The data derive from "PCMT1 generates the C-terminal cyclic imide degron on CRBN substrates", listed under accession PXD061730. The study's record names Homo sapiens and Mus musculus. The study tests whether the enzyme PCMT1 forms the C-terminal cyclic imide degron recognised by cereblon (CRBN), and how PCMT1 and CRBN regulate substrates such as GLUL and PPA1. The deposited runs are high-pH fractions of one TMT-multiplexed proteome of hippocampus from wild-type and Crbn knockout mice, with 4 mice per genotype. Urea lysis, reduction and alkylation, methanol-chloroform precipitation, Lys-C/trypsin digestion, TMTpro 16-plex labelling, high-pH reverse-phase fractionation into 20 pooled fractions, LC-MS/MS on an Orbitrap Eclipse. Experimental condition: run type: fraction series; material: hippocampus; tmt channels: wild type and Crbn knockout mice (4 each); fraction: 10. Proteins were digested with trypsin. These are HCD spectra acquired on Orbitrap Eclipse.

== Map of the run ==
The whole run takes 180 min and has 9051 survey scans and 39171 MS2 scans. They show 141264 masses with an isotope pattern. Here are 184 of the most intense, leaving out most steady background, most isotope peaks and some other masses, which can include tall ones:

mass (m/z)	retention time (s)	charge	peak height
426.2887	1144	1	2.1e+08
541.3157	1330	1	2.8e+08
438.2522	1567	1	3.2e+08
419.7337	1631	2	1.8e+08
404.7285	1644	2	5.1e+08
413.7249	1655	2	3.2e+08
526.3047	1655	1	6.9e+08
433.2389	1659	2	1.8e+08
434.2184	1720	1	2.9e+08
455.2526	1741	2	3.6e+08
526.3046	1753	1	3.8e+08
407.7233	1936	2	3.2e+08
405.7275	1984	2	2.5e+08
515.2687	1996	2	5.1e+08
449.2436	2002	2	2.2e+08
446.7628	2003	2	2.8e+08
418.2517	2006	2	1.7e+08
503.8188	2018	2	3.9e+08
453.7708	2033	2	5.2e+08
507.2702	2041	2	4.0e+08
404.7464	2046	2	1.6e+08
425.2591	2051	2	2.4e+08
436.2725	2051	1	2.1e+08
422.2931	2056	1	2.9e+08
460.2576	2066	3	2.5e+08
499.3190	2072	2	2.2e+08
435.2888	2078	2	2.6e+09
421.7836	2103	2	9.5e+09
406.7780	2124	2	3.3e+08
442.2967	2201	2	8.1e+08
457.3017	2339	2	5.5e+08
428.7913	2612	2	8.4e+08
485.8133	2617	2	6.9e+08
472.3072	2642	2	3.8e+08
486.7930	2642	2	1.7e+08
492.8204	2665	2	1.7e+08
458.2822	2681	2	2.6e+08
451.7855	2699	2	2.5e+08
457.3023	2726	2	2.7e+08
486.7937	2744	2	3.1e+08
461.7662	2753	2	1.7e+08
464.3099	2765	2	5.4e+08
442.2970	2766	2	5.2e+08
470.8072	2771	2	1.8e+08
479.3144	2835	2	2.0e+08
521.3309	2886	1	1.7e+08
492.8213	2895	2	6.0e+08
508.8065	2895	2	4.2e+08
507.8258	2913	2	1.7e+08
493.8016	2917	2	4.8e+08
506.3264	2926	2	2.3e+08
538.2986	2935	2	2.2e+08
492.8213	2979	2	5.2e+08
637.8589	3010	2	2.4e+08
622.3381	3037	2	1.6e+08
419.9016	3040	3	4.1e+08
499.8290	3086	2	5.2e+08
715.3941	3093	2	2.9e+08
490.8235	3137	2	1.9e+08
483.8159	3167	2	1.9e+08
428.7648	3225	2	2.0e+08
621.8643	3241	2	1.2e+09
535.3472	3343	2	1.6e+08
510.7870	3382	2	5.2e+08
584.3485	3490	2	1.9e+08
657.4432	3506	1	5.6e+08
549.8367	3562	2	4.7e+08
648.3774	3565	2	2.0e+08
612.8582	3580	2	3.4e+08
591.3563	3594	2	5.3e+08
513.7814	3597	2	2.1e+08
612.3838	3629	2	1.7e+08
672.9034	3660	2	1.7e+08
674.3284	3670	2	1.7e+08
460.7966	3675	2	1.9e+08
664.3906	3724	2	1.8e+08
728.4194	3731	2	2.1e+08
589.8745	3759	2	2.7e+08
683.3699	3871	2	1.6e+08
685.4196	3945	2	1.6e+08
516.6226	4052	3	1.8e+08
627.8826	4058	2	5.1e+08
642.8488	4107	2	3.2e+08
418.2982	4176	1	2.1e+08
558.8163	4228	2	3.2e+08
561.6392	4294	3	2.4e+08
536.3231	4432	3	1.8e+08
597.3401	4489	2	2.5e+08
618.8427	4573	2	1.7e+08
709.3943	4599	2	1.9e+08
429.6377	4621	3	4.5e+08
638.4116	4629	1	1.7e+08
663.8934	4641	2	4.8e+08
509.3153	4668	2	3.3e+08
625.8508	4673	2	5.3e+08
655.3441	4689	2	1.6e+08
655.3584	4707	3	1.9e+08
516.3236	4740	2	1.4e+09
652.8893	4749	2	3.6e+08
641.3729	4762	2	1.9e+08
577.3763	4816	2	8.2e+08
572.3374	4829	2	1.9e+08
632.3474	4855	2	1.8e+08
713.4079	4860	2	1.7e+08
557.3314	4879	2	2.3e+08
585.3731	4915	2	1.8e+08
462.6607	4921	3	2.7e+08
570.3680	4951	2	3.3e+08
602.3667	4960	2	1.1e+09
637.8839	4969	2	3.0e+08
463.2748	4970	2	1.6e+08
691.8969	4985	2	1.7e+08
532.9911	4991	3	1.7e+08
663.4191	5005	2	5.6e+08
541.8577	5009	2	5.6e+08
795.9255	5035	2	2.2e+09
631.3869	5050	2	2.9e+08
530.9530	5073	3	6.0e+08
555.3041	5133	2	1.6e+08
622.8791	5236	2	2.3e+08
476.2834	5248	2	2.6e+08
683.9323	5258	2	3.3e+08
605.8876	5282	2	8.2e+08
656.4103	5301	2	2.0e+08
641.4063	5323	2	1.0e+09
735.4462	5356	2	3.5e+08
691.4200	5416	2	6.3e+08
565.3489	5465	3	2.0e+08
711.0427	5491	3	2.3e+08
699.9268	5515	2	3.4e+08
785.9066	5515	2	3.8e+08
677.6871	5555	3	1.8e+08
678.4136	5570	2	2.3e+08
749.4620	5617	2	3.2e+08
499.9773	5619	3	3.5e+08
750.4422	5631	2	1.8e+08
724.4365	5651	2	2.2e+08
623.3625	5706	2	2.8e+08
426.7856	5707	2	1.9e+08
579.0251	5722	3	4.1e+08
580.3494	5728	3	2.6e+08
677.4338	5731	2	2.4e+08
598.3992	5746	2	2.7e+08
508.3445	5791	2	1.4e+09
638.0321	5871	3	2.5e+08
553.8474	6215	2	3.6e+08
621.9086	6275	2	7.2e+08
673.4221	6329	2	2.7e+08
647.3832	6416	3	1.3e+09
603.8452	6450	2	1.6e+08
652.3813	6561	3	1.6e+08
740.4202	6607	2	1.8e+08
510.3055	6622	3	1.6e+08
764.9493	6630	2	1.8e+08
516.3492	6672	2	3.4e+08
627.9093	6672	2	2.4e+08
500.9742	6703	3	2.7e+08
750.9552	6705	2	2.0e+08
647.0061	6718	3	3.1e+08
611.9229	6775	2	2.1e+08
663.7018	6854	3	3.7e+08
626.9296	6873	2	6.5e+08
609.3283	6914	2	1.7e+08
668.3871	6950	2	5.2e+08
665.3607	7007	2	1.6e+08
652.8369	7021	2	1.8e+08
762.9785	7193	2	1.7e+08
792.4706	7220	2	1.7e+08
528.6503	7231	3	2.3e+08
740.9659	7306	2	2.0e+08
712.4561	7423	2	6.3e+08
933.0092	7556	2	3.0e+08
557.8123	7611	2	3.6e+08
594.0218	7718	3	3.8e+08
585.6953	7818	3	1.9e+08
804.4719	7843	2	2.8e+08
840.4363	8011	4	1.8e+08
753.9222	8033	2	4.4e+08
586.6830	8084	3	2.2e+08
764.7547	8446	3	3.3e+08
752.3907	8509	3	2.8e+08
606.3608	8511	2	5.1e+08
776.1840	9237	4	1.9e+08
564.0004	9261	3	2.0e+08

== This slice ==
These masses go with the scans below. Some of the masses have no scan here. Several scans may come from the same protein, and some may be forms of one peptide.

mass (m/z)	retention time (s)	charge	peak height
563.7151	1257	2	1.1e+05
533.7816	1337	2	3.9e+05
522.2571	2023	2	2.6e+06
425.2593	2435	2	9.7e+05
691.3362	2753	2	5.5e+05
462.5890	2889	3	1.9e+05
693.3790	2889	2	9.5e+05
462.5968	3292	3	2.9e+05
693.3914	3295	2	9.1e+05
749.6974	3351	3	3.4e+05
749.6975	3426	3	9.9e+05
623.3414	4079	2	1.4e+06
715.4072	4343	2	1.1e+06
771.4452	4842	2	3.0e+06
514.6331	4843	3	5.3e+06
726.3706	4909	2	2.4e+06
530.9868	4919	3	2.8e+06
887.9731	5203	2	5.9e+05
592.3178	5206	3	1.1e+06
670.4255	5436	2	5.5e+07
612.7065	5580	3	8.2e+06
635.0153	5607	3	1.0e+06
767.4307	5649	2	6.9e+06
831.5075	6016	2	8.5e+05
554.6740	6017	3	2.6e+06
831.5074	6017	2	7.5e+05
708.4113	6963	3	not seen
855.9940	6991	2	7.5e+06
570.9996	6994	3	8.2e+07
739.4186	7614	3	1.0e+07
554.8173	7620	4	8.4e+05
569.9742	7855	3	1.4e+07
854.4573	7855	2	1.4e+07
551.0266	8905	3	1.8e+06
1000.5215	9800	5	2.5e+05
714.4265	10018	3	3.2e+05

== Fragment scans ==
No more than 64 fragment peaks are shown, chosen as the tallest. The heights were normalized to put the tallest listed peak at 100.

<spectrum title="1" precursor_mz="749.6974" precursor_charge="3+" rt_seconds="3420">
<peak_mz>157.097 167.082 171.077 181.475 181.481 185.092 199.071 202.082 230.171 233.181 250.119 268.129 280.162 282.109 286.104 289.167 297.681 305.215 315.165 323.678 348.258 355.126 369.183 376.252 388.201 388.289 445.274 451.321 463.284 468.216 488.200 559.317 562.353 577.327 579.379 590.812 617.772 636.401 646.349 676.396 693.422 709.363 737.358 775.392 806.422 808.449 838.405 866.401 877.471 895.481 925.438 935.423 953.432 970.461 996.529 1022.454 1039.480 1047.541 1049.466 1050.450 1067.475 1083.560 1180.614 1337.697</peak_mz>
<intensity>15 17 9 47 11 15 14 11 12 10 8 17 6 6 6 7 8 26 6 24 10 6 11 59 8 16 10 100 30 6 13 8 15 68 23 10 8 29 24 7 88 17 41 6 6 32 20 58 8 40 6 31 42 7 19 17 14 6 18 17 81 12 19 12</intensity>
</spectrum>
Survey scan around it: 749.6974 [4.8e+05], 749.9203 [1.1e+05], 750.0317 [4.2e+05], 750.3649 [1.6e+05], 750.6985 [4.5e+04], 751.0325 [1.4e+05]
Ranked matches: {"[TMTpro]-ASNC[Carbamidomethyl]ESNPSTSN[Deamidated]GGQK[TMTpro]": "99%"}
Assigned peaks: 157.097 (int. PS-CO); 167.082 (int. PS-H2O); 185.092 (int. PS); 202.082 (int. SN); 305.215 (whole tag); 348.258 (a1); 376.252 (b1); 445.274 (b2-H2O); 451.321 (y1); 463.284 (b2); 488.200 (int. PSTSN[Deamidated]); 559.317 (b3-H2O); 562.353 (y2-NH3); 577.327 (b3); 579.379 (y2); 590.812 (y9²⁺); 636.401 (y3); 676.396 (y4-NH3); 693.422 (y4); 709.363 (a4); 737.358 (b4); 808.449 (y5); 838.405 (a5); 866.401 (b5); 877.471 (y6-H2O); 895.481 (y6); 925.438 (a6); 935.423 (b6-H2O); 953.432 (b6); 996.529 (y7); 1039.480 (a7); 1049.466 (b7-H2O); 1050.450 (b7-NH3); 1067.475 (b7); 1083.560 (y8); 1180.614 (y9)

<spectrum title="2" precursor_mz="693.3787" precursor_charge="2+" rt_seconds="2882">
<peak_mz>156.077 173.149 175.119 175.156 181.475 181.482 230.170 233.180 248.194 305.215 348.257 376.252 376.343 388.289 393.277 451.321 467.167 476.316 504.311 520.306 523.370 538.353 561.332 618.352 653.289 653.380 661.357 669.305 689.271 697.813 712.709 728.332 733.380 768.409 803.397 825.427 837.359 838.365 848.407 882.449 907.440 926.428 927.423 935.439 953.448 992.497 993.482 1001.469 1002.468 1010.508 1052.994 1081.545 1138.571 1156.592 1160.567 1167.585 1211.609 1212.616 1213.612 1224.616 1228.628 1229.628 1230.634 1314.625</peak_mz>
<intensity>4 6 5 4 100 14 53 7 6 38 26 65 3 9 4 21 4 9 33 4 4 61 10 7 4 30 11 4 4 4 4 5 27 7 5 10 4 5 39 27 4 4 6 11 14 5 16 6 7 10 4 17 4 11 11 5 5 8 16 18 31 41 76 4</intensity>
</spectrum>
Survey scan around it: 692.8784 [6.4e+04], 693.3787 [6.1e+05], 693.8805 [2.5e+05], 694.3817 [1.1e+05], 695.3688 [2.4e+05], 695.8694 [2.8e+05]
Ranked matches: {"[TMTpro]-AQGGDDSK[TMTpro]": "99%"}
Assigned peaks: 305.215 (whole tag); 348.257 (a1); 376.252 (b1); 451.321 (y1); 476.316 (a2); 504.311 (b2); 538.353 (y2); 561.332 (b3); 618.352 (b4); 653.380 (y3); 733.380 (b5); 768.409 (y4); 825.427 (y5); 848.407 (b6); 882.449 (y6); 907.440 (a7); 935.439 (b7); 992.497 (y7-H2O); 993.482 (y7-NH3); 1010.508 (y7)

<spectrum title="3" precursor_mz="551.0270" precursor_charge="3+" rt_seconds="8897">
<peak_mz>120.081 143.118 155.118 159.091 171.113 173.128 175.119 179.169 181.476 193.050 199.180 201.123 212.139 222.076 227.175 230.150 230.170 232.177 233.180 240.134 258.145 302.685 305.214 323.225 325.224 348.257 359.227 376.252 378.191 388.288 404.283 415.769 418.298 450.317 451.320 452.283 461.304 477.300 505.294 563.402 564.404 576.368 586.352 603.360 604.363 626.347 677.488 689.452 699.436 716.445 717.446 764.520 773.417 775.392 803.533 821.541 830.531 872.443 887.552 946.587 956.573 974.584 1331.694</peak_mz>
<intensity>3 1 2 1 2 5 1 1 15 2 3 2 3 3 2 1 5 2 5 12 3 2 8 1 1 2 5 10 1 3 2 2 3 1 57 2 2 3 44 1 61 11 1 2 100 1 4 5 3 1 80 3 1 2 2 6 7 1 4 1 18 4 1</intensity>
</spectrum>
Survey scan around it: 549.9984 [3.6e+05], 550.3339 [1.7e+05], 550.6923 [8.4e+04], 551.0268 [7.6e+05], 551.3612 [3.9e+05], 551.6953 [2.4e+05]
Ranked matches: {"[TMTpro]-AEVILGSIIK[TMTpro]": "99%"}
Assigned peaks: 143.118 (int. LG-CO); 171.113 (int. LG); 173.128 (int. SI-CO); 199.180 (int. IL-CO); 201.123 (int. SI); 227.175 (int. IL); 240.134 (int. LGS-H2O); 258.145 (int. LGS); 305.214 (whole tag); 348.257 (a1); 376.252 (b1); 451.320 (y1); 477.300 (a2); 505.294 (b2); 564.404 (y2); 576.368 (a3); 586.352 (b3-H2O); 604.363 (b3); 677.488 (y3); 689.452 (a4); 699.436 (b4-H2O); 717.446 (b4); 764.520 (y4); 803.533 (y5-H2O); 821.541 (y5); 830.531 (b5); 887.552 (b6); 946.587 (a7); 956.573 (b7-H2O); 974.584 (b7)

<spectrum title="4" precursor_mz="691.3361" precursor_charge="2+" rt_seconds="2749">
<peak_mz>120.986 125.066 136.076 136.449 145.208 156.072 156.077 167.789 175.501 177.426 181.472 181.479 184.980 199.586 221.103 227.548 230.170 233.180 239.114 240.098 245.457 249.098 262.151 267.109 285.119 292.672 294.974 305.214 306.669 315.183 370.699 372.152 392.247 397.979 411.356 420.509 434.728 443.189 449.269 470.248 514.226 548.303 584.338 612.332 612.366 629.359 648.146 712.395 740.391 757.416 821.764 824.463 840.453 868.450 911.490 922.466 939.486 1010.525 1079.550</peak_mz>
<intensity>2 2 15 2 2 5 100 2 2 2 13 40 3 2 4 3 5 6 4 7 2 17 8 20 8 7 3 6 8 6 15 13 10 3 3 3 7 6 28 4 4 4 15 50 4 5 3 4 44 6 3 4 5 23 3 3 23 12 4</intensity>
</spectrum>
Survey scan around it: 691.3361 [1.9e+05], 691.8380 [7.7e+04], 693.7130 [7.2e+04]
Ranked matches: {"[TMTpro]-SGYQQAASEH": "99%"}
Assigned peaks: 136.076 (Imm-Y); 156.077 (y1); 267.109 (y2-H2O); 285.119 (y2); 305.214 (whole tag); 372.152 (y3); 392.247 (b1); 443.189 (y4); 449.269 (b2); 514.226 (y5); 584.338 (a3); 612.332 (b3); 712.395 (a4); 740.391 (b4); 840.453 (a5); 868.450 (b5); 911.490 (a6); 922.466 (b6-NH3); 939.486 (b6); 1010.525 (b7); 1079.550 (b8-H2O)

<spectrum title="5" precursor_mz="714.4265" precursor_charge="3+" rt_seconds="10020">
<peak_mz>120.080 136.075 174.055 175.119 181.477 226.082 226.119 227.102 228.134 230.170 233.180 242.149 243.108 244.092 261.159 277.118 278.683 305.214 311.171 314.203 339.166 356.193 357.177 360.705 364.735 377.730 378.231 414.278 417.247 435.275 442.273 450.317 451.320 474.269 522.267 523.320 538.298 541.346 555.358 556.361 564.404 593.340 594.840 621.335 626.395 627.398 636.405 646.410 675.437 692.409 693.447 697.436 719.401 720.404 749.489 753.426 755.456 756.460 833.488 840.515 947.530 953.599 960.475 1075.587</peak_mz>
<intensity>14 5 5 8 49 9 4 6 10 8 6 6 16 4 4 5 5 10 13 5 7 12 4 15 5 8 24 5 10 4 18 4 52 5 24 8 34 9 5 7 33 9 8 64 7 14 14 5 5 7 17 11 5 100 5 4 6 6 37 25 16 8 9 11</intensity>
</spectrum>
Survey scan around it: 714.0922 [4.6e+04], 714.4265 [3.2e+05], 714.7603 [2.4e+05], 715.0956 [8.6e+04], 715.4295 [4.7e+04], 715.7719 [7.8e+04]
Ranked matches: {"[TMTpro]-GC[Carbamidomethyl]VVLNQLLFELK[TMTpro]": "99%"}
Assigned peaks: 120.080 (Imm-F); 228.134 (int. LN); 242.149 (int. QL); 243.108 (int. NQ); 261.159 (int. LF); 277.118 (int. FE); 305.214 (whole tag); 356.193 (int. LNQ); 451.320 (y1); 522.267 (b2); 564.404 (y2); 593.340 (a3); 621.335 (b3); 675.437 (y3-H2O); 692.409 (a4); 693.447 (y3); 720.404 (b4); 833.488 (b5); 840.515 (y4); 947.530 (b6); 953.599 (y5); 1075.587 (b7)

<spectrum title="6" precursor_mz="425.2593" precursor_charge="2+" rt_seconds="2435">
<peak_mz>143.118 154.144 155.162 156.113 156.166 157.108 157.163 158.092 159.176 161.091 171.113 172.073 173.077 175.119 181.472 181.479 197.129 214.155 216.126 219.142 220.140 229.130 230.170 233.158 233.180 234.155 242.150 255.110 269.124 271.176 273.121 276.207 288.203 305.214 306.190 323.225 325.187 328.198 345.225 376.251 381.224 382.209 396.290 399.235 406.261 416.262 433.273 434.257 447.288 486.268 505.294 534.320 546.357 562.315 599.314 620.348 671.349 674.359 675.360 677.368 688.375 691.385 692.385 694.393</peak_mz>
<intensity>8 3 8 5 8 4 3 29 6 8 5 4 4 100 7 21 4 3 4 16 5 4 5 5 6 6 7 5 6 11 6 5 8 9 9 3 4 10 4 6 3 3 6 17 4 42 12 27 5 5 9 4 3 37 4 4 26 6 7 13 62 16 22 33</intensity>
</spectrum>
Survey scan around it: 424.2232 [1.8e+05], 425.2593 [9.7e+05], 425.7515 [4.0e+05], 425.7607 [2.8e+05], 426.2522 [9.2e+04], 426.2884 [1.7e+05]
Ranked matches: none found

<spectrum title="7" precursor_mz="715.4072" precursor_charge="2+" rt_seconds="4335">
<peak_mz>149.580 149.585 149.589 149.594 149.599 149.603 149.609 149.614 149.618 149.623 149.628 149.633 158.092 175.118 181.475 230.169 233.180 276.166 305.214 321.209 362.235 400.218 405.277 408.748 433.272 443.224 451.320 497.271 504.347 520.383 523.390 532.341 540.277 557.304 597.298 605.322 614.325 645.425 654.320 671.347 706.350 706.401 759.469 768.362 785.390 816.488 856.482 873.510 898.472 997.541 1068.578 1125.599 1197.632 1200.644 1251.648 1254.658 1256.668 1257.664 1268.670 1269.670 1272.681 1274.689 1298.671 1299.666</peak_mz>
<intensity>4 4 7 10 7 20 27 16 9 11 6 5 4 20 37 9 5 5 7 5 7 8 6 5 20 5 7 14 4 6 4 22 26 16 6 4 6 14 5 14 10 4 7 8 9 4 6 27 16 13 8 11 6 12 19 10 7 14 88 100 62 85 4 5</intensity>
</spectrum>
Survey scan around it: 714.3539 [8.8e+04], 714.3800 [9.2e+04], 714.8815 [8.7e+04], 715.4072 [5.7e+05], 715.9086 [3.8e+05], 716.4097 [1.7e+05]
Ranked matches: {"[TMTpro]-GAVLNGGPPSTR": "99%"}
Assigned peaks: 158.092 (y1-NH3); 175.118 (y1); 276.166 (y2); 305.214 (whole tag); 362.235 (b1); 405.277 (a2); 433.272 (b2); 443.224 (y4-NH3); 504.347 (a3); 532.341 (b3); 540.277 (y5-NH3); 557.304 (y5); 597.298 (y6-NH3); 614.325 (y6); 645.425 (b4); 654.320 (y7-NH3); 671.347 (y7); 706.401 (precursor-H2O²⁺); 759.469 (b5); 768.362 (y8-NH3); 785.390 (y8); 816.488 (b6); 856.482 (b7-NH3); 873.510 (b7); 898.472 (y9); 997.541 (y10); 1068.578 (y11)

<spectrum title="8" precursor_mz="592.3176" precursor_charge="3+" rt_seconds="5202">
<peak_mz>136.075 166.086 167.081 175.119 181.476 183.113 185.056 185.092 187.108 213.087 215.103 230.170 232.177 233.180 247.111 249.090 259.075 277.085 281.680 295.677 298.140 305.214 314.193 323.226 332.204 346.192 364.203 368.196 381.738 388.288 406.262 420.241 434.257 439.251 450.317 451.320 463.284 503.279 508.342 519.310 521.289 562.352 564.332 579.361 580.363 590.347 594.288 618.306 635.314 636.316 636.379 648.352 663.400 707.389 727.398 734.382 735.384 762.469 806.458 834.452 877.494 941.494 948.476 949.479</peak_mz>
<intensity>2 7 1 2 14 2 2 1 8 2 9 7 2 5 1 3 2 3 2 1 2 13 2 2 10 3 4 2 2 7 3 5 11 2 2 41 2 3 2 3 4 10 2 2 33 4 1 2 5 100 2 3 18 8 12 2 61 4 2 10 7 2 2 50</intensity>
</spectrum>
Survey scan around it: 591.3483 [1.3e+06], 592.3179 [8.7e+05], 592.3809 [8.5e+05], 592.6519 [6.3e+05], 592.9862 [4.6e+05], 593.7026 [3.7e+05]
Ranked matches: {"[TMTpro]-ESDVVDVM[Oxidation]EK[TMTpro]": "99%"}
Assigned peaks: 187.108 (int. DV-CO); 215.103 (int. DV); 247.111 (int. VM[Oxidation]); 249.090 (int. M[Oxidation]E-CO); 259.075 (int. M[Oxidation]E-H2O); 277.085 (int. M[Oxidation]E); 281.680 (y2-H2O²⁺); 305.214 (whole tag); 332.204 (y3-CH4SO²⁺); 364.203 (y3²⁺); 406.262 (a1); 434.257 (b1); 451.320 (y1); 503.279 (b2-H2O); 521.289 (b2); 562.352 (y2-H2O); 580.363 (y2); 618.306 (b3-H2O); 636.316 (b3); 663.400 (y3-CH4SO); 707.389 (a4); 727.398 (y3); 735.384 (b4); 762.469 (y4-CH4SO); 806.458 (a5); 834.452 (b5); 877.494 (y5-CH4SO); 941.494 (y5); 949.479 (b6)

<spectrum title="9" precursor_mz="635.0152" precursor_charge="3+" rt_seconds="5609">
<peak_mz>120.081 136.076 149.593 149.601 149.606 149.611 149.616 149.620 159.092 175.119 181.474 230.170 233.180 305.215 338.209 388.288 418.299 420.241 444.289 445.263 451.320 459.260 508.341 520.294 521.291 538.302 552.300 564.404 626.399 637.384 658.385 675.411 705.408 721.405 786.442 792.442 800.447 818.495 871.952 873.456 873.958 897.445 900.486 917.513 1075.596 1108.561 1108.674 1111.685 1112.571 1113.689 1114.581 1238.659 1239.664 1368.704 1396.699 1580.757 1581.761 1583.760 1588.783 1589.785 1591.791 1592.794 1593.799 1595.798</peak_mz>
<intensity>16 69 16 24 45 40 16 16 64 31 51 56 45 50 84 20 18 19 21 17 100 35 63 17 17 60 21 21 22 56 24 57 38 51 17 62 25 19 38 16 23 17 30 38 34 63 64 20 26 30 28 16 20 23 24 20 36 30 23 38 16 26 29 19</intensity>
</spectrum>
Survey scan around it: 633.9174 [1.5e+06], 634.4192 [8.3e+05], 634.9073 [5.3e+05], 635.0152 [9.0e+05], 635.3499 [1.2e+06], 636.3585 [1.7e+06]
Ranked matches: {"[TMTpro]-RVDQNWYEGK[TMTpro]": "99%"}
Assigned peaks: 136.076 (Imm-Y); 159.092 (Imm-W); 305.215 (whole tag); 338.209 (b3²⁺); 451.320 (y1); 459.260 (b5²⁺); 508.341 (y2); 552.300 (b6²⁺); 637.384 (y3); 658.385 (b3-NH3); 675.411 (b3); 786.442 (b4-NH3); 800.447 (y4); 900.486 (b5-NH3); 917.513 (b5)

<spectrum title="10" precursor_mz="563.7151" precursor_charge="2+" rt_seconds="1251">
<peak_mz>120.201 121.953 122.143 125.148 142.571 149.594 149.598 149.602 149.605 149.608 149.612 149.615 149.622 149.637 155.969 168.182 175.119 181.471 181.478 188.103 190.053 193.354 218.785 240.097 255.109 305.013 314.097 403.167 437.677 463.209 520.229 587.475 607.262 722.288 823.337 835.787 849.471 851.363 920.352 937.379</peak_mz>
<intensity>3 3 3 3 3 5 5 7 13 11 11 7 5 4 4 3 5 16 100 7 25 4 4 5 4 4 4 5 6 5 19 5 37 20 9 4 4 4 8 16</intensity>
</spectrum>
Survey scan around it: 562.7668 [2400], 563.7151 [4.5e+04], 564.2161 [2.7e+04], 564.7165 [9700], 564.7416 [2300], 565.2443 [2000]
Ranked matches: {"[Acetyl]-M[Oxidation]NTDSGGC[Carbamidomethyl]AR": "99%"}
Assigned peaks: 175.119 (y1); 190.053 (b1); 240.097 (b2-CH4SO); 403.167 (y8-H2O²⁺); 463.209 (y4); 520.229 (y5); 607.262 (y6); 722.288 (y7); 823.337 (y8); 920.352 (y9-NH3); 937.379 (y9)

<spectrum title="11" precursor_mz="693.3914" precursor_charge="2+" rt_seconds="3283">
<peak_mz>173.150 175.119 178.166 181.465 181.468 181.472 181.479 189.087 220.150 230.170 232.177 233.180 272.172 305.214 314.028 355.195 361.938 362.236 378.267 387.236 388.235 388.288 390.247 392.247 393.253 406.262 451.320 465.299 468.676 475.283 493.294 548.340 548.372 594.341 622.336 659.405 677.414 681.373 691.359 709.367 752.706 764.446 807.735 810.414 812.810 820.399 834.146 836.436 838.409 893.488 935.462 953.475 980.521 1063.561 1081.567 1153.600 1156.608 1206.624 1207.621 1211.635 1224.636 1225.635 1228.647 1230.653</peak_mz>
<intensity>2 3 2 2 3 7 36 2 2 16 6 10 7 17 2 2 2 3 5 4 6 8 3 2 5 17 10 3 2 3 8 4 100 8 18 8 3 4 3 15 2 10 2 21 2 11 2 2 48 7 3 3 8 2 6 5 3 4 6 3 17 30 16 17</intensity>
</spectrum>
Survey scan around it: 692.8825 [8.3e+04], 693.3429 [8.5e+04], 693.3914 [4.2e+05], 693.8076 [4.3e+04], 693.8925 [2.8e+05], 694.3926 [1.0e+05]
Ranked matches: {"[TMTpro]-TSESEPK[TMTpro]": "99%"}
Assigned peaks: 305.214 (whole tag); 378.267 (a1); 406.262 (b1); 451.320 (y1); 465.299 (a2); 475.283 (b2-H2O); 493.294 (b2); 548.372 (y2); 594.341 (a3); 622.336 (b3); 659.405 (y3-H2O); 677.414 (y3); 681.373 (a4); 691.359 (b4-H2O); 709.367 (b4); 764.446 (y4); 810.414 (a5); 820.399 (b5-H2O); 838.409 (b5); 893.488 (y5); 935.462 (b6); 980.521 (y6)

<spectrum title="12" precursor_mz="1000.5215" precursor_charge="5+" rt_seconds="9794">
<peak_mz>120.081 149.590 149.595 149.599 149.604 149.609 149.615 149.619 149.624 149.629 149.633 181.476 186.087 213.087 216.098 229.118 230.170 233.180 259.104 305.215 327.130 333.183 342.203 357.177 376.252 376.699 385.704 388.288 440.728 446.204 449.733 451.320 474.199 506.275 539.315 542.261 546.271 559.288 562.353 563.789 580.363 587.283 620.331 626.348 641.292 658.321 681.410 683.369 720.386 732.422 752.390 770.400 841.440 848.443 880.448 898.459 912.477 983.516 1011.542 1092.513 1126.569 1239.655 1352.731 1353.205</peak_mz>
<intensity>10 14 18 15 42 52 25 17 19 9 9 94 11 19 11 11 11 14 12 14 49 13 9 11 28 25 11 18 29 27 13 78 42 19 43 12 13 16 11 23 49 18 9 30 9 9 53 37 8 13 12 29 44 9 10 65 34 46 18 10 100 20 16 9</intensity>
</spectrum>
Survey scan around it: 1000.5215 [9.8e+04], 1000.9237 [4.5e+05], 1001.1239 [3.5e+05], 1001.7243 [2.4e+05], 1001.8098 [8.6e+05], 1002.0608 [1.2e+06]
Ranked matches: {"[TMTpro]-AYSGSQIDILIDQGK[TMTpro]DDEFLSNGQLLPDNFIAAC[Carbamidomethyl]TEK[TMTpro]": "90%"}
Assigned peaks: 120.081 (Imm-F); 186.087 (int. QG); 213.087 (int. PD); 216.098 (int. SQ); 229.118 (int. ID); 259.104 (int. SNG); 305.215 (whole tag); 327.130 (int. PDN); 342.203 (int. IDI); 357.177 (int. QID); 376.252 (b1); 451.320 (y1); 474.199 (int. PDNF); 539.315 (b2); 562.353 (y2-H2O); 580.363 (y2); 587.283 (int. PDNFI); 626.348 (b3); 658.321 (int. PDNFIA); 681.410 (y3); 683.369 (b4); 720.386 (int. GK[TMTpro]DD); 752.390 (b5-H2O); 770.400 (b5); 841.440 (y4); 880.448 (b6-H2O); 898.459 (b6); 912.477 (y5); 983.516 (y6); 1011.542 (b7); 1126.569 (b8); 1239.655 (b9); 1352.731 (b10)

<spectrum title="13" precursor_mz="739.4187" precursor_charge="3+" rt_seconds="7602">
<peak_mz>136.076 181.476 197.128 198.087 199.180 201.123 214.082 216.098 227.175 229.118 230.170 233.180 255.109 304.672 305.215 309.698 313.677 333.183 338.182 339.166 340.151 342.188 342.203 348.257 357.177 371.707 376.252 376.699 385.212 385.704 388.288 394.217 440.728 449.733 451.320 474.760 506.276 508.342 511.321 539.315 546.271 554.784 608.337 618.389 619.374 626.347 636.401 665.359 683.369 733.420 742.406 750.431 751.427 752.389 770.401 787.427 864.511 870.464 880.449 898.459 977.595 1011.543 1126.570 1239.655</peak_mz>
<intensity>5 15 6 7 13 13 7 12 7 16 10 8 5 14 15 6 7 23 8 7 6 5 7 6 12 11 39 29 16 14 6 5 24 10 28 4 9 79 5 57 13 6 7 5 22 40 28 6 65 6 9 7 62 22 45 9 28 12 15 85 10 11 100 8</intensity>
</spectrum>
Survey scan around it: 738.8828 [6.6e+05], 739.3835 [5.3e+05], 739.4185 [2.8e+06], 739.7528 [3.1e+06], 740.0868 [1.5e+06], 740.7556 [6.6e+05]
Relative to scan 12, the neutral mass is about 2782.34 Da lighter. Shared peaks include scan 12's b3, b4, b5, b6, b7, b8, b9 and y1.
Ranked matches: {"[TMTpro]-AYSGSQIDILIDQGK[TMTpro]": "99%"}
Assigned peaks: 136.076 (Imm-Y); 198.087 (int. SQ-H2O); 199.180 (int. IL-CO); 201.123 (int. ID-CO); 216.098 (int. SQ); 227.175 (int. IL); 229.118 (int. ID); 305.215 (whole tag); 342.203 (int. IDI); 348.257 (a1); 357.177 (int. QID); 376.252 (b1); 451.320 (y1); 508.342 (y2); 511.321 (a2); 539.315 (b2); 608.337 (b3-H2O); 618.389 (y3-H2O); 619.374 (y3-NH3); 626.347 (b3); 636.401 (y3); 665.359 (b4-H2O); 683.369 (b4); 733.420 (precursor-H2O³⁺); 742.406 (a5); 751.427 (y4); 752.389 (b5-H2O); 770.401 (b5); 864.511 (y5); 870.464 (a6); 880.449 (b6-H2O); 898.459 (b6); 977.595 (y6); 1011.543 (b7); 1126.570 (b8); 1239.655 (b9)

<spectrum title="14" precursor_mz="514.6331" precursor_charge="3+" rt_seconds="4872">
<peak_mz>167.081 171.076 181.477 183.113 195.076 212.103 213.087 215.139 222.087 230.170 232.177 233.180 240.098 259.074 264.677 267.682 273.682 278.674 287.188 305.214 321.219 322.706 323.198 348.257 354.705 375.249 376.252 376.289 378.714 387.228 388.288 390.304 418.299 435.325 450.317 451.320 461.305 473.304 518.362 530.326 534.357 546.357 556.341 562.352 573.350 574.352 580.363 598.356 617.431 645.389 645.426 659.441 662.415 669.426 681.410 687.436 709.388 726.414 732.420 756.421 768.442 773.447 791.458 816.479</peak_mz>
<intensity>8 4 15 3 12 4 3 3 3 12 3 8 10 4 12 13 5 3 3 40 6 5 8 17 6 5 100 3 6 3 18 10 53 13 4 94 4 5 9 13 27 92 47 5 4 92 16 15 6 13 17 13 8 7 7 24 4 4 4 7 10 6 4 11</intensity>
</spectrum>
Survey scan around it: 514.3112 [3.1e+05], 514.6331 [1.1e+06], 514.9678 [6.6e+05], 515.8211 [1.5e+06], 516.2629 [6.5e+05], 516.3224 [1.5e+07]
Ranked matches: {"[TMTpro]-APTIEQM[Oxidation]K[TMTpro]": "99%"}
Assigned peaks: 215.139 (int. TI); 305.214 (whole tag); 348.257 (a1); 376.252 (b1); 451.320 (y1); 473.304 (b2); 534.357 (y2-CH4SO); 546.357 (a3); 556.341 (b3-H2O); 574.352 (b3); 598.356 (y2); 659.441 (a4); 662.415 (y3-CH4SO); 669.426 (b4-H2O); 687.436 (b4); 709.388 (y3-NH3); 726.414 (y3); 791.458 (y4-CH4SO); 816.479 (b5)

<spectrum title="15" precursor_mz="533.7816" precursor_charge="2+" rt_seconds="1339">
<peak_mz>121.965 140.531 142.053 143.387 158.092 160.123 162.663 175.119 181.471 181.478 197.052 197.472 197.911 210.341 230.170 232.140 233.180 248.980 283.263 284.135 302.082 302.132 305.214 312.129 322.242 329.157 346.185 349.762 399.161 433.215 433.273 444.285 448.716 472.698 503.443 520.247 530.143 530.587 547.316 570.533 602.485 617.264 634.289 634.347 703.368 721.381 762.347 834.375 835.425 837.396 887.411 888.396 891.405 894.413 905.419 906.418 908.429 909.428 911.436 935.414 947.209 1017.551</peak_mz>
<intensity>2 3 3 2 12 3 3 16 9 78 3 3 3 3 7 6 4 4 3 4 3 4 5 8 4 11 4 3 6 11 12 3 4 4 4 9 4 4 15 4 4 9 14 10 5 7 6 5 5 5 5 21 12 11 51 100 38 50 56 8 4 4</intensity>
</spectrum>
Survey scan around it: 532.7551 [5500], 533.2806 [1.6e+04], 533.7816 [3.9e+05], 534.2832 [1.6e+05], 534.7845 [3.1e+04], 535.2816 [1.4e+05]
Ranked matches: {"[TMTpro]-QNSSNGR": "99%"}
Assigned peaks: 158.092 (y1-NH3); 175.119 (y1); 232.140 (y2); 305.214 (whole tag); 329.157 (y3-NH3); 346.185 (y3); 433.215 (y4); 433.273 (b1); 520.247 (y5); 547.316 (b2); 617.264 (y6-NH3); 634.289 (y6); 634.347 (b3); 703.368 (b4-H2O); 721.381 (b4); 835.425 (b5)

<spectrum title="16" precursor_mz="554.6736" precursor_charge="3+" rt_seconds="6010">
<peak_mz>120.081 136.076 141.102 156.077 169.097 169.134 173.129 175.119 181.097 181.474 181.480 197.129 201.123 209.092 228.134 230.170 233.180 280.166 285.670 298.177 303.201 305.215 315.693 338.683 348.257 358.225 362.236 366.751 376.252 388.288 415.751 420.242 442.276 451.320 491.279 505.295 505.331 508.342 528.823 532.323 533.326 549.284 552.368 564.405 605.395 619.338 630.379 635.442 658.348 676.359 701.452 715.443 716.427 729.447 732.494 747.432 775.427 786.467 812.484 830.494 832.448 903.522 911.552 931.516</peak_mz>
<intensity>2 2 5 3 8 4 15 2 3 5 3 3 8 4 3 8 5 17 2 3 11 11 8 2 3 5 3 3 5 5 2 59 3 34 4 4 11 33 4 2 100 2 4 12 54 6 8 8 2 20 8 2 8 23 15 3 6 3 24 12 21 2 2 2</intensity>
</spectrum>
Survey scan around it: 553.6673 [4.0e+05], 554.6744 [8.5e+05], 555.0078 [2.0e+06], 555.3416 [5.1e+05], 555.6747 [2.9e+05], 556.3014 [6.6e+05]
Ranked matches: {"[TMTpro]-DIPVTVQPGK[TMTpro]": "99%"}
Assigned peaks: 169.134 (int. PV-CO); 173.129 (int. VT-CO); 197.129 (int. PV); 201.123 (int. VT); 228.134 (int. VQ); 280.166 (int. PVT-H2O); 298.177 (int. PVT); 303.201 (y3²⁺); 305.215 (whole tag); 420.242 (b1); 451.320 (y1); 505.331 (a2); 508.342 (y2); 533.326 (b2); 605.395 (y3); 630.379 (b3); 701.452 (a4); 715.443 (y4-H2O); 716.427 (y4-NH3); 729.447 (b4); 812.484 (b5-H2O); 830.494 (b5); 911.552 (b6-H2O)

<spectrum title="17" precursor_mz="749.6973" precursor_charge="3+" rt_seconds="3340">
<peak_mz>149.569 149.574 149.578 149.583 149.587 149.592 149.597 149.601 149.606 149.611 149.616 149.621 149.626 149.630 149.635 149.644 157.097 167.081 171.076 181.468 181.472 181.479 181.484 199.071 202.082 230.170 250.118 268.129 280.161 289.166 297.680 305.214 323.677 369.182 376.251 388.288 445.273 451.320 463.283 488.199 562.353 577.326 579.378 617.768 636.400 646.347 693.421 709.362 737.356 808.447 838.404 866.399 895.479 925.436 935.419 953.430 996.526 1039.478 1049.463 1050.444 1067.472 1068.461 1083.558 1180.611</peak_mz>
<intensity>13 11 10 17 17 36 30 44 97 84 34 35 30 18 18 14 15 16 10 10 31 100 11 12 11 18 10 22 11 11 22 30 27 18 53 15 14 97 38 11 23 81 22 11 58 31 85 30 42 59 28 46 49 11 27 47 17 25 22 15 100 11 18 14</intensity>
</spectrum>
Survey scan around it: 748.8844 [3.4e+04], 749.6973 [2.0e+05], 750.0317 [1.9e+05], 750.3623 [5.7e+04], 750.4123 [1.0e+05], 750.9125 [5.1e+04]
The same precursor as scan 1. Shared peaks include scan 1's y2, y3, y4, y5, y6, y7, y8 and y9.
Ranked matches: {"[TMTpro]-ASNC[Carbamidomethyl]ESNPSTSN[Deamidated]GGQK[TMTpro]": "99%"}
Assigned peaks: 202.082 (int. SN); 305.214 (whole tag); 376.251 (b1); 445.273 (b2-H2O); 451.320 (y1); 463.283 (b2); 488.199 (int. PSTSN[Deamidated]); 562.353 (y2-NH3); 577.326 (b3); 579.378 (y2); 636.400 (y3); 693.421 (y4); 709.362 (a4); 737.356 (b4); 808.447 (y5); 838.404 (a5); 866.399 (b5); 895.479 (y6); 925.436 (a6); 935.419 (b6-H2O); 953.430 (b6); 996.526 (y7); 1039.478 (a7); 1049.463 (b7-H2O); 1050.444 (b7-NH3); 1067.472 (b7); 1083.558 (y8); 1180.611 (y9)

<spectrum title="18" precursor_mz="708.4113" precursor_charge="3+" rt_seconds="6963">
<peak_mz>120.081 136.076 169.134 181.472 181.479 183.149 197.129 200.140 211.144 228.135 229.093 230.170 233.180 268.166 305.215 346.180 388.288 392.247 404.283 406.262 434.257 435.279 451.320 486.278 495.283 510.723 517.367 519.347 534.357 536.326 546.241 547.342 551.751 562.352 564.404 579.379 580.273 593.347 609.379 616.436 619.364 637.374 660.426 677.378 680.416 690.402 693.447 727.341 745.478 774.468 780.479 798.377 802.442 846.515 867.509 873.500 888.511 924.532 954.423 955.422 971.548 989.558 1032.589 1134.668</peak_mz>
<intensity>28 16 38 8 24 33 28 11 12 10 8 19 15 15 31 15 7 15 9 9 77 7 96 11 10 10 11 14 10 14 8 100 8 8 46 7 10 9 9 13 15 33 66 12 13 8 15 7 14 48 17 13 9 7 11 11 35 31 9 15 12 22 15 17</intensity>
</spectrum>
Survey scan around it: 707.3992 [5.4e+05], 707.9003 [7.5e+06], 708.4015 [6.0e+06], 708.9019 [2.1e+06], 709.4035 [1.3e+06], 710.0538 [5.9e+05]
Ranked matches: {"[TMTpro]-EIINNTPLGSSELK[TMTpro]": "99%"}
Assigned peaks: 183.149 (int. PL-CO); 200.140 (int. IN-CO); 211.144 (int. PL); 228.135 (int. IN); 229.093 (int. NN); 268.166 (int. PLG); 305.215 (whole tag); 406.262 (a1); 434.257 (b1); 451.320 (y1); 519.347 (a2); 547.342 (b2); 564.404 (y2); 660.426 (b3); 693.447 (y3); 774.468 (b4); 780.479 (y4); 867.509 (y5); 888.511 (b5); 924.532 (y6); 971.548 (b6-H2O); 989.558 (b6); 1134.668 (y8)

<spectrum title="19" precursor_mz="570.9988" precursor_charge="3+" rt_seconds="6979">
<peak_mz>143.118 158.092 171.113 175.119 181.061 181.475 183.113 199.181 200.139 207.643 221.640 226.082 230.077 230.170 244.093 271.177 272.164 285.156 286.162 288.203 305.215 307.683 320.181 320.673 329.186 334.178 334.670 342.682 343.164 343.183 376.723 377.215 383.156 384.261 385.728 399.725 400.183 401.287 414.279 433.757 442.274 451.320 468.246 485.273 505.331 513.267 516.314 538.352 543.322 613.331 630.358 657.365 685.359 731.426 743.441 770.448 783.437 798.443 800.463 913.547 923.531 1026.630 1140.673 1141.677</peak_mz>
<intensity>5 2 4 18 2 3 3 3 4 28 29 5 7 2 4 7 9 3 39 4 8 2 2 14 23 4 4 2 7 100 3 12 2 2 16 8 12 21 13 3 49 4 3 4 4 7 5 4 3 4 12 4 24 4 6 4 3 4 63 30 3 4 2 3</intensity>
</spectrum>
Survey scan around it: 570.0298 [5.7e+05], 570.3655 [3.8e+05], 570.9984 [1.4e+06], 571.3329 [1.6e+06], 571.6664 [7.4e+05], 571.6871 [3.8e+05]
Ranked matches: {"[TMTpro]-HENIIGINDIIR": "99%"}
Assigned peaks: 143.118 (int. IG-CO); 158.092 (y1-NH3); 171.113 (int. IG); 175.119 (y1); 221.640 (b1²⁺); 226.082 (int. EN-H2O); 230.077 (int. ND); 244.093 (int. EN); 271.177 (y2-NH3); 285.156 (int. GIN); 286.162 (b2²⁺); 288.203 (y2); 305.215 (whole tag); 334.178 (b3-H2O²⁺); 334.670 (b3-NH3²⁺); 343.164 (int. IND); 343.183 (b3²⁺); 384.261 (y3-NH3); 399.725 (b4²⁺); 400.183 (int. GIND); 401.287 (y3); 414.279 (a1); 442.274 (b1); 516.314 (y4); 543.322 (a2); 613.331 (y5-NH3); 630.358 (y5); 657.365 (a3); 685.359 (b3); 743.441 (y6); 770.448 (a4); 783.437 (y7-NH3); 798.443 (b4); 800.463 (y7); 913.547 (y8); 1026.630 (y9); 1140.673 (y10); 1141.677 (y10+i)

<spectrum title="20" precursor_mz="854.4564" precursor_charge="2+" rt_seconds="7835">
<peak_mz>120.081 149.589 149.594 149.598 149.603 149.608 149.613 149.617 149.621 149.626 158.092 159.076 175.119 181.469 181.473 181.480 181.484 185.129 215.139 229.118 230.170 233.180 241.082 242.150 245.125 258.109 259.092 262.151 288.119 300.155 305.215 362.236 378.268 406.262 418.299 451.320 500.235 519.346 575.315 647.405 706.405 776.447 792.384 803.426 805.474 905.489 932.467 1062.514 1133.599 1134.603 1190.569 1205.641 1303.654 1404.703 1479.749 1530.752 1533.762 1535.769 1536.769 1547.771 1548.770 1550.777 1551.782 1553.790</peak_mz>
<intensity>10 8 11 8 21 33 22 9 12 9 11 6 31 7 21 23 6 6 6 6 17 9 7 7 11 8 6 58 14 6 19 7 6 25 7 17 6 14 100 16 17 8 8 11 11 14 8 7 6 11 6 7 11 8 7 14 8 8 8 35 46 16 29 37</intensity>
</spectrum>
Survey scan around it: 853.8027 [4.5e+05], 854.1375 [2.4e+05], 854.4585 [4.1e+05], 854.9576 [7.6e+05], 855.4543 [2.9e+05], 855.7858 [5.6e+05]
Ranked matches: {"[TMTpro]-TLQEEIDALESR": "99%"}
Assigned peaks: 158.092 (y1-NH3); 175.119 (y1); 245.125 (y2-NH3); 262.151 (y2); 300.155 (int. IDA); 305.215 (whole tag); 378.268 (a1); 406.262 (b1); 500.235 (int. LQEE); 519.346 (b2); 575.315 (y5); 647.405 (b3); 776.447 (b4); 803.426 (y7); 905.489 (b5); 932.467 (y8); 1133.599 (b7)

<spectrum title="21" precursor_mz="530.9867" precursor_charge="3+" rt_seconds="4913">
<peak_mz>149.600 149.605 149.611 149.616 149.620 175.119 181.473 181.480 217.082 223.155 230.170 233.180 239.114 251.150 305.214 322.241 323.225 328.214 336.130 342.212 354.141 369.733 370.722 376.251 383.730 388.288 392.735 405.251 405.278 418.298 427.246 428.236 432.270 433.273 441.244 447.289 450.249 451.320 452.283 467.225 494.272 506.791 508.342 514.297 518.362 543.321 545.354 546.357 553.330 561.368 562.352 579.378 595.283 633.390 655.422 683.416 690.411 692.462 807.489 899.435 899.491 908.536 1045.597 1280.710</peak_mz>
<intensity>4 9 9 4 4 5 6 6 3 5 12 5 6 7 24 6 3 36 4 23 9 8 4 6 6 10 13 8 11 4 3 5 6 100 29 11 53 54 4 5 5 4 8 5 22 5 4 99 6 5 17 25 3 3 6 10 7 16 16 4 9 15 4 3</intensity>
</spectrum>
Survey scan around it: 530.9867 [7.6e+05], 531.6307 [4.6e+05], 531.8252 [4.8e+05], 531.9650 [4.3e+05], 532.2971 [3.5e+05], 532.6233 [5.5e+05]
Ranked matches: {"[TMTpro]-QLHTDLQK[TMTpro]": "99%"}
Assigned peaks: 217.082 (int. TD); 223.155 (int. LH-CO); 239.114 (int. HT); 251.150 (int. LH); 305.214 (whole tag); 336.130 (int. HTD-H2O); 342.212 (b3²⁺); 354.141 (int. HTD); 383.730 (b4-H2O²⁺); 392.735 (b4²⁺); 405.278 (a1); 433.273 (b1); 441.244 (b5-H2O²⁺); 450.249 (b5²⁺); 451.320 (y1); 467.225 (int. LHTD); 506.791 (b6²⁺); 514.297 (y6-H2O²⁺); 518.362 (a2); 546.357 (b2); 561.368 (y2-H2O); 562.352 (y2-NH3); 579.378 (y2); 655.422 (a3); 683.416 (b3); 692.462 (y3); 807.489 (y4); 899.491 (b5); 908.536 (y5); 1045.597 (y6)

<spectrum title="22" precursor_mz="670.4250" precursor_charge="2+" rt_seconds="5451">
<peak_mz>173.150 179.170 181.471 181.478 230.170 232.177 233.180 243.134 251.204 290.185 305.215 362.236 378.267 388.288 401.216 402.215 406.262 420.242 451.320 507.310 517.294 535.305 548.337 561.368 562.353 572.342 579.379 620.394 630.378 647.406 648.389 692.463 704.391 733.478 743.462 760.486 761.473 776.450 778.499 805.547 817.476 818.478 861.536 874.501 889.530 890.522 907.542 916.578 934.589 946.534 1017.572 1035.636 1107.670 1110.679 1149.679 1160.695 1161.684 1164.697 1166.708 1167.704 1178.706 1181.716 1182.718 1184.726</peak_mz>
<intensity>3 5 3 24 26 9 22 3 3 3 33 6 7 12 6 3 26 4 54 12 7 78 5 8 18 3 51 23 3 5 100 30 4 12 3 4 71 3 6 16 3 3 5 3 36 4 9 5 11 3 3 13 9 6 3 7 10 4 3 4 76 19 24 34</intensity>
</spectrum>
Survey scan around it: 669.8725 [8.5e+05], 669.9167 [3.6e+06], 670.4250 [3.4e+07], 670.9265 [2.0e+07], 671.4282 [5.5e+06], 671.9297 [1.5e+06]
Ranked matches: {"[TMTpro]-GSVVLEK[TMTpro]": "75%"}
Assigned peaks: 305.215 (whole tag); 362.236 (b1); 451.320 (y1); 548.337 (b3); 562.353 (y2-H2O); 647.406 (b4); 760.486 (b5); 861.536 (a6); 889.530 (b6)

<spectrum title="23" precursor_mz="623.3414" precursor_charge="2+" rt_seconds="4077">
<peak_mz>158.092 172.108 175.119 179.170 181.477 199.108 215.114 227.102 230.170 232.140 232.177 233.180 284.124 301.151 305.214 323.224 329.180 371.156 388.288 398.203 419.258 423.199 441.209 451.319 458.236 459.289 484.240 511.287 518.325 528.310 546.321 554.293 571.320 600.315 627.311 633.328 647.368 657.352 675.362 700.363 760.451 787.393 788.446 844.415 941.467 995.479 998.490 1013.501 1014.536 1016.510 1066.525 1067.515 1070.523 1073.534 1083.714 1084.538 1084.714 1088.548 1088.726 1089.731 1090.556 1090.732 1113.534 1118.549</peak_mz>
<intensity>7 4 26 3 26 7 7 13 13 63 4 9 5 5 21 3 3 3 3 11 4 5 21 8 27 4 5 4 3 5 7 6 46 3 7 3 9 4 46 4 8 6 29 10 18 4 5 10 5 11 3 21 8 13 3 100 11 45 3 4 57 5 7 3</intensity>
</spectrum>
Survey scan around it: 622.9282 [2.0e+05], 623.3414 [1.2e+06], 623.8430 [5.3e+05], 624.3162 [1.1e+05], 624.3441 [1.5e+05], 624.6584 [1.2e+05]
Ranked matches: {"[TMTpro]-PGSELPEGR": "99%"}
Assigned peaks: 158.092 (y1-NH3); 175.119 (y1); 215.114 (y2-NH3); 232.140 (y2); 284.124 (int. PEG); 305.214 (whole tag); 441.209 (y4-NH3); 458.236 (y4); 459.289 (b2); 518.325 (a3); 528.310 (b3-H2O); 546.321 (b3); 554.293 (y5-NH3); 571.320 (y5); 647.368 (a4); 657.352 (b4-H2O); 675.362 (b4); 700.363 (y6); 760.451 (a5); 787.393 (y7); 788.446 (b5); 844.415 (y8); 1014.536 (b7)

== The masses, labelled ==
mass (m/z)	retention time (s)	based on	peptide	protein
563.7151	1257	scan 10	[Acetyl]-M[Oxidation]NTDSGGC[Carbamidomethyl]AR	Sorbs2
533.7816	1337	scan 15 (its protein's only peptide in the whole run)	[TMTpro]-QNSSNGR	Zfand6 (rests on one peptide)
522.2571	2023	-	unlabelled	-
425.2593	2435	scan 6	unlabelled	-
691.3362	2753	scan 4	[TMTpro]-SGYQQAASEH	Esd
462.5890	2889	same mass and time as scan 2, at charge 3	[TMTpro]-AQGGDDSK[TMTpro]	Sorbs2
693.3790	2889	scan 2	[TMTpro]-AQGGDDSK[TMTpro]	Sorbs2
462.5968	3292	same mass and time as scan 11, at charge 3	[TMTpro]-TSESEPK[TMTpro]	Tp53bp1
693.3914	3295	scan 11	[TMTpro]-TSESEPK[TMTpro]	Tp53bp1
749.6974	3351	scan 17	[TMTpro]-ASNC[Carbamidomethyl]ESNPSTSN[Deamidated]GGQK[TMTpro]	Mitochondrial protein C2orf69 homolog (Q9D9H8)
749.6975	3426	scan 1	[TMTpro]-ASNC[Carbamidomethyl]ESNPSTSN[Deamidated]GGQK[TMTpro]	Mitochondrial protein C2orf69 homolog (Q9D9H8)
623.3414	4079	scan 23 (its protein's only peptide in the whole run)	[TMTpro]-PGSELPEGR	Chl1 (rests on one peptide)
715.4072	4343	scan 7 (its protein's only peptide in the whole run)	[TMTpro]-GAVLNGGPPSTR	Rnf220 (rests on one peptide)
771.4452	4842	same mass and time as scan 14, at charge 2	[TMTpro]-APTIEQM[Oxidation]K[TMTpro]	Mapk1
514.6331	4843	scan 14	[TMTpro]-APTIEQM[Oxidation]K[TMTpro]	Mapk1
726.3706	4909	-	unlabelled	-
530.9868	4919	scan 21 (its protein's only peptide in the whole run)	[TMTpro]-QLHTDLQK[TMTpro]	Sipa1l3 (rests on one peptide)
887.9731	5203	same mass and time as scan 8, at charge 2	[TMTpro]-ESDVVDVM[Oxidation]EK[TMTpro]	Sorbs2
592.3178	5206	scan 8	[TMTpro]-ESDVVDVM[Oxidation]EK[TMTpro]	Sorbs2
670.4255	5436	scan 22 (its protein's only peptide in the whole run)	[TMTpro]-GSVVLEK[TMTpro] (uncertain)	Dock11, if the peptide is right (rests on one peptide)
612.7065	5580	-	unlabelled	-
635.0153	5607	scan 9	[TMTpro]-RVDQNWYEGK[TMTpro]	Sorbs2
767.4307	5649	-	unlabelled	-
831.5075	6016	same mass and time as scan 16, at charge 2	[TMTpro]-DIPVTVQPGK[TMTpro]	Tp53bp1
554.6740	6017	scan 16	[TMTpro]-DIPVTVQPGK[TMTpro]	Tp53bp1
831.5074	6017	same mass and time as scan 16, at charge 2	[TMTpro]-DIPVTVQPGK[TMTpro]	Tp53bp1
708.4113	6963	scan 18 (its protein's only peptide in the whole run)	[TMTpro]-EIINNTPLGSSELK[TMTpro]	Iqcb1 (rests on one peptide)
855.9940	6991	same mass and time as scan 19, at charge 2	[TMTpro]-HENIIGINDIIR	Mapk1
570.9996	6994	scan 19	[TMTpro]-HENIIGINDIIR	Mapk1
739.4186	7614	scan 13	[TMTpro]-AYSGSQIDILIDQGK[TMTpro]	Esd
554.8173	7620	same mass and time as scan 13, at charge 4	[TMTpro]-AYSGSQIDILIDQGK[TMTpro]	Esd
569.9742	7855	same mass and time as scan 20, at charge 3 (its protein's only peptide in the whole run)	[TMTpro]-TLQEEIDALESR	Pfdn4 (rests on one peptide)
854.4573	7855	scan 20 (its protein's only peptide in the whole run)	[TMTpro]-TLQEEIDALESR	Pfdn4 (rests on one peptide)
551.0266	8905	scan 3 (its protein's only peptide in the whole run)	[TMTpro]-AEVILGSIIK[TMTpro]	Kcnab1 (rests on one peptide)
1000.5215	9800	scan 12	[TMTpro]-AYSGSQIDILIDQGK[TMTpro]DDEFLSNGQLLPDNFIAAC[Carbamidomethyl]TEK[TMTpro]	Esd
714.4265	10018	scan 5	[TMTpro]-GC[Carbamidomethyl]VVLNQLLFELK[TMTpro]	Mitochondrial protein C2orf69 homolog (Q9D9H8) (or a close relative)

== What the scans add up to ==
- Scans 1, 5 and 17: 2 peptides of Mitochondrial protein C2orf69 homolog (Q9D9H8). These scans cover residues 197-212 and 246-258 of its 365 residues. 1 of the peptides could also come from a close relative.
- Scans 2, 8, 9 and 10: 4 peptides of Sorbin and SH3 domain-containing protein 2 (Sorbs2, Q3UTJ2). These scans cover residues 1-10, 386-393, 1050-1059 and 1144-1153 of its 1180 residues.
- Scans 4, 12 and 13: 3 peptides of S-formylglutathione hydrolase (Esd, Q9R0P3). These scans cover residues 65-74 and 210-246 of its 282 residues.
- Scans 11 and 16: 2 peptides of TP53-binding protein 1 (Tp53bp1, P70399). These scans cover residues 238-247 and 492-498 of its 1969 residues.
- Scans 14 and 19: 2 peptides of Mitogen-activated protein kinase 1 (Mapk1, P63085). These scans cover residues 78-97 of its 358 residues.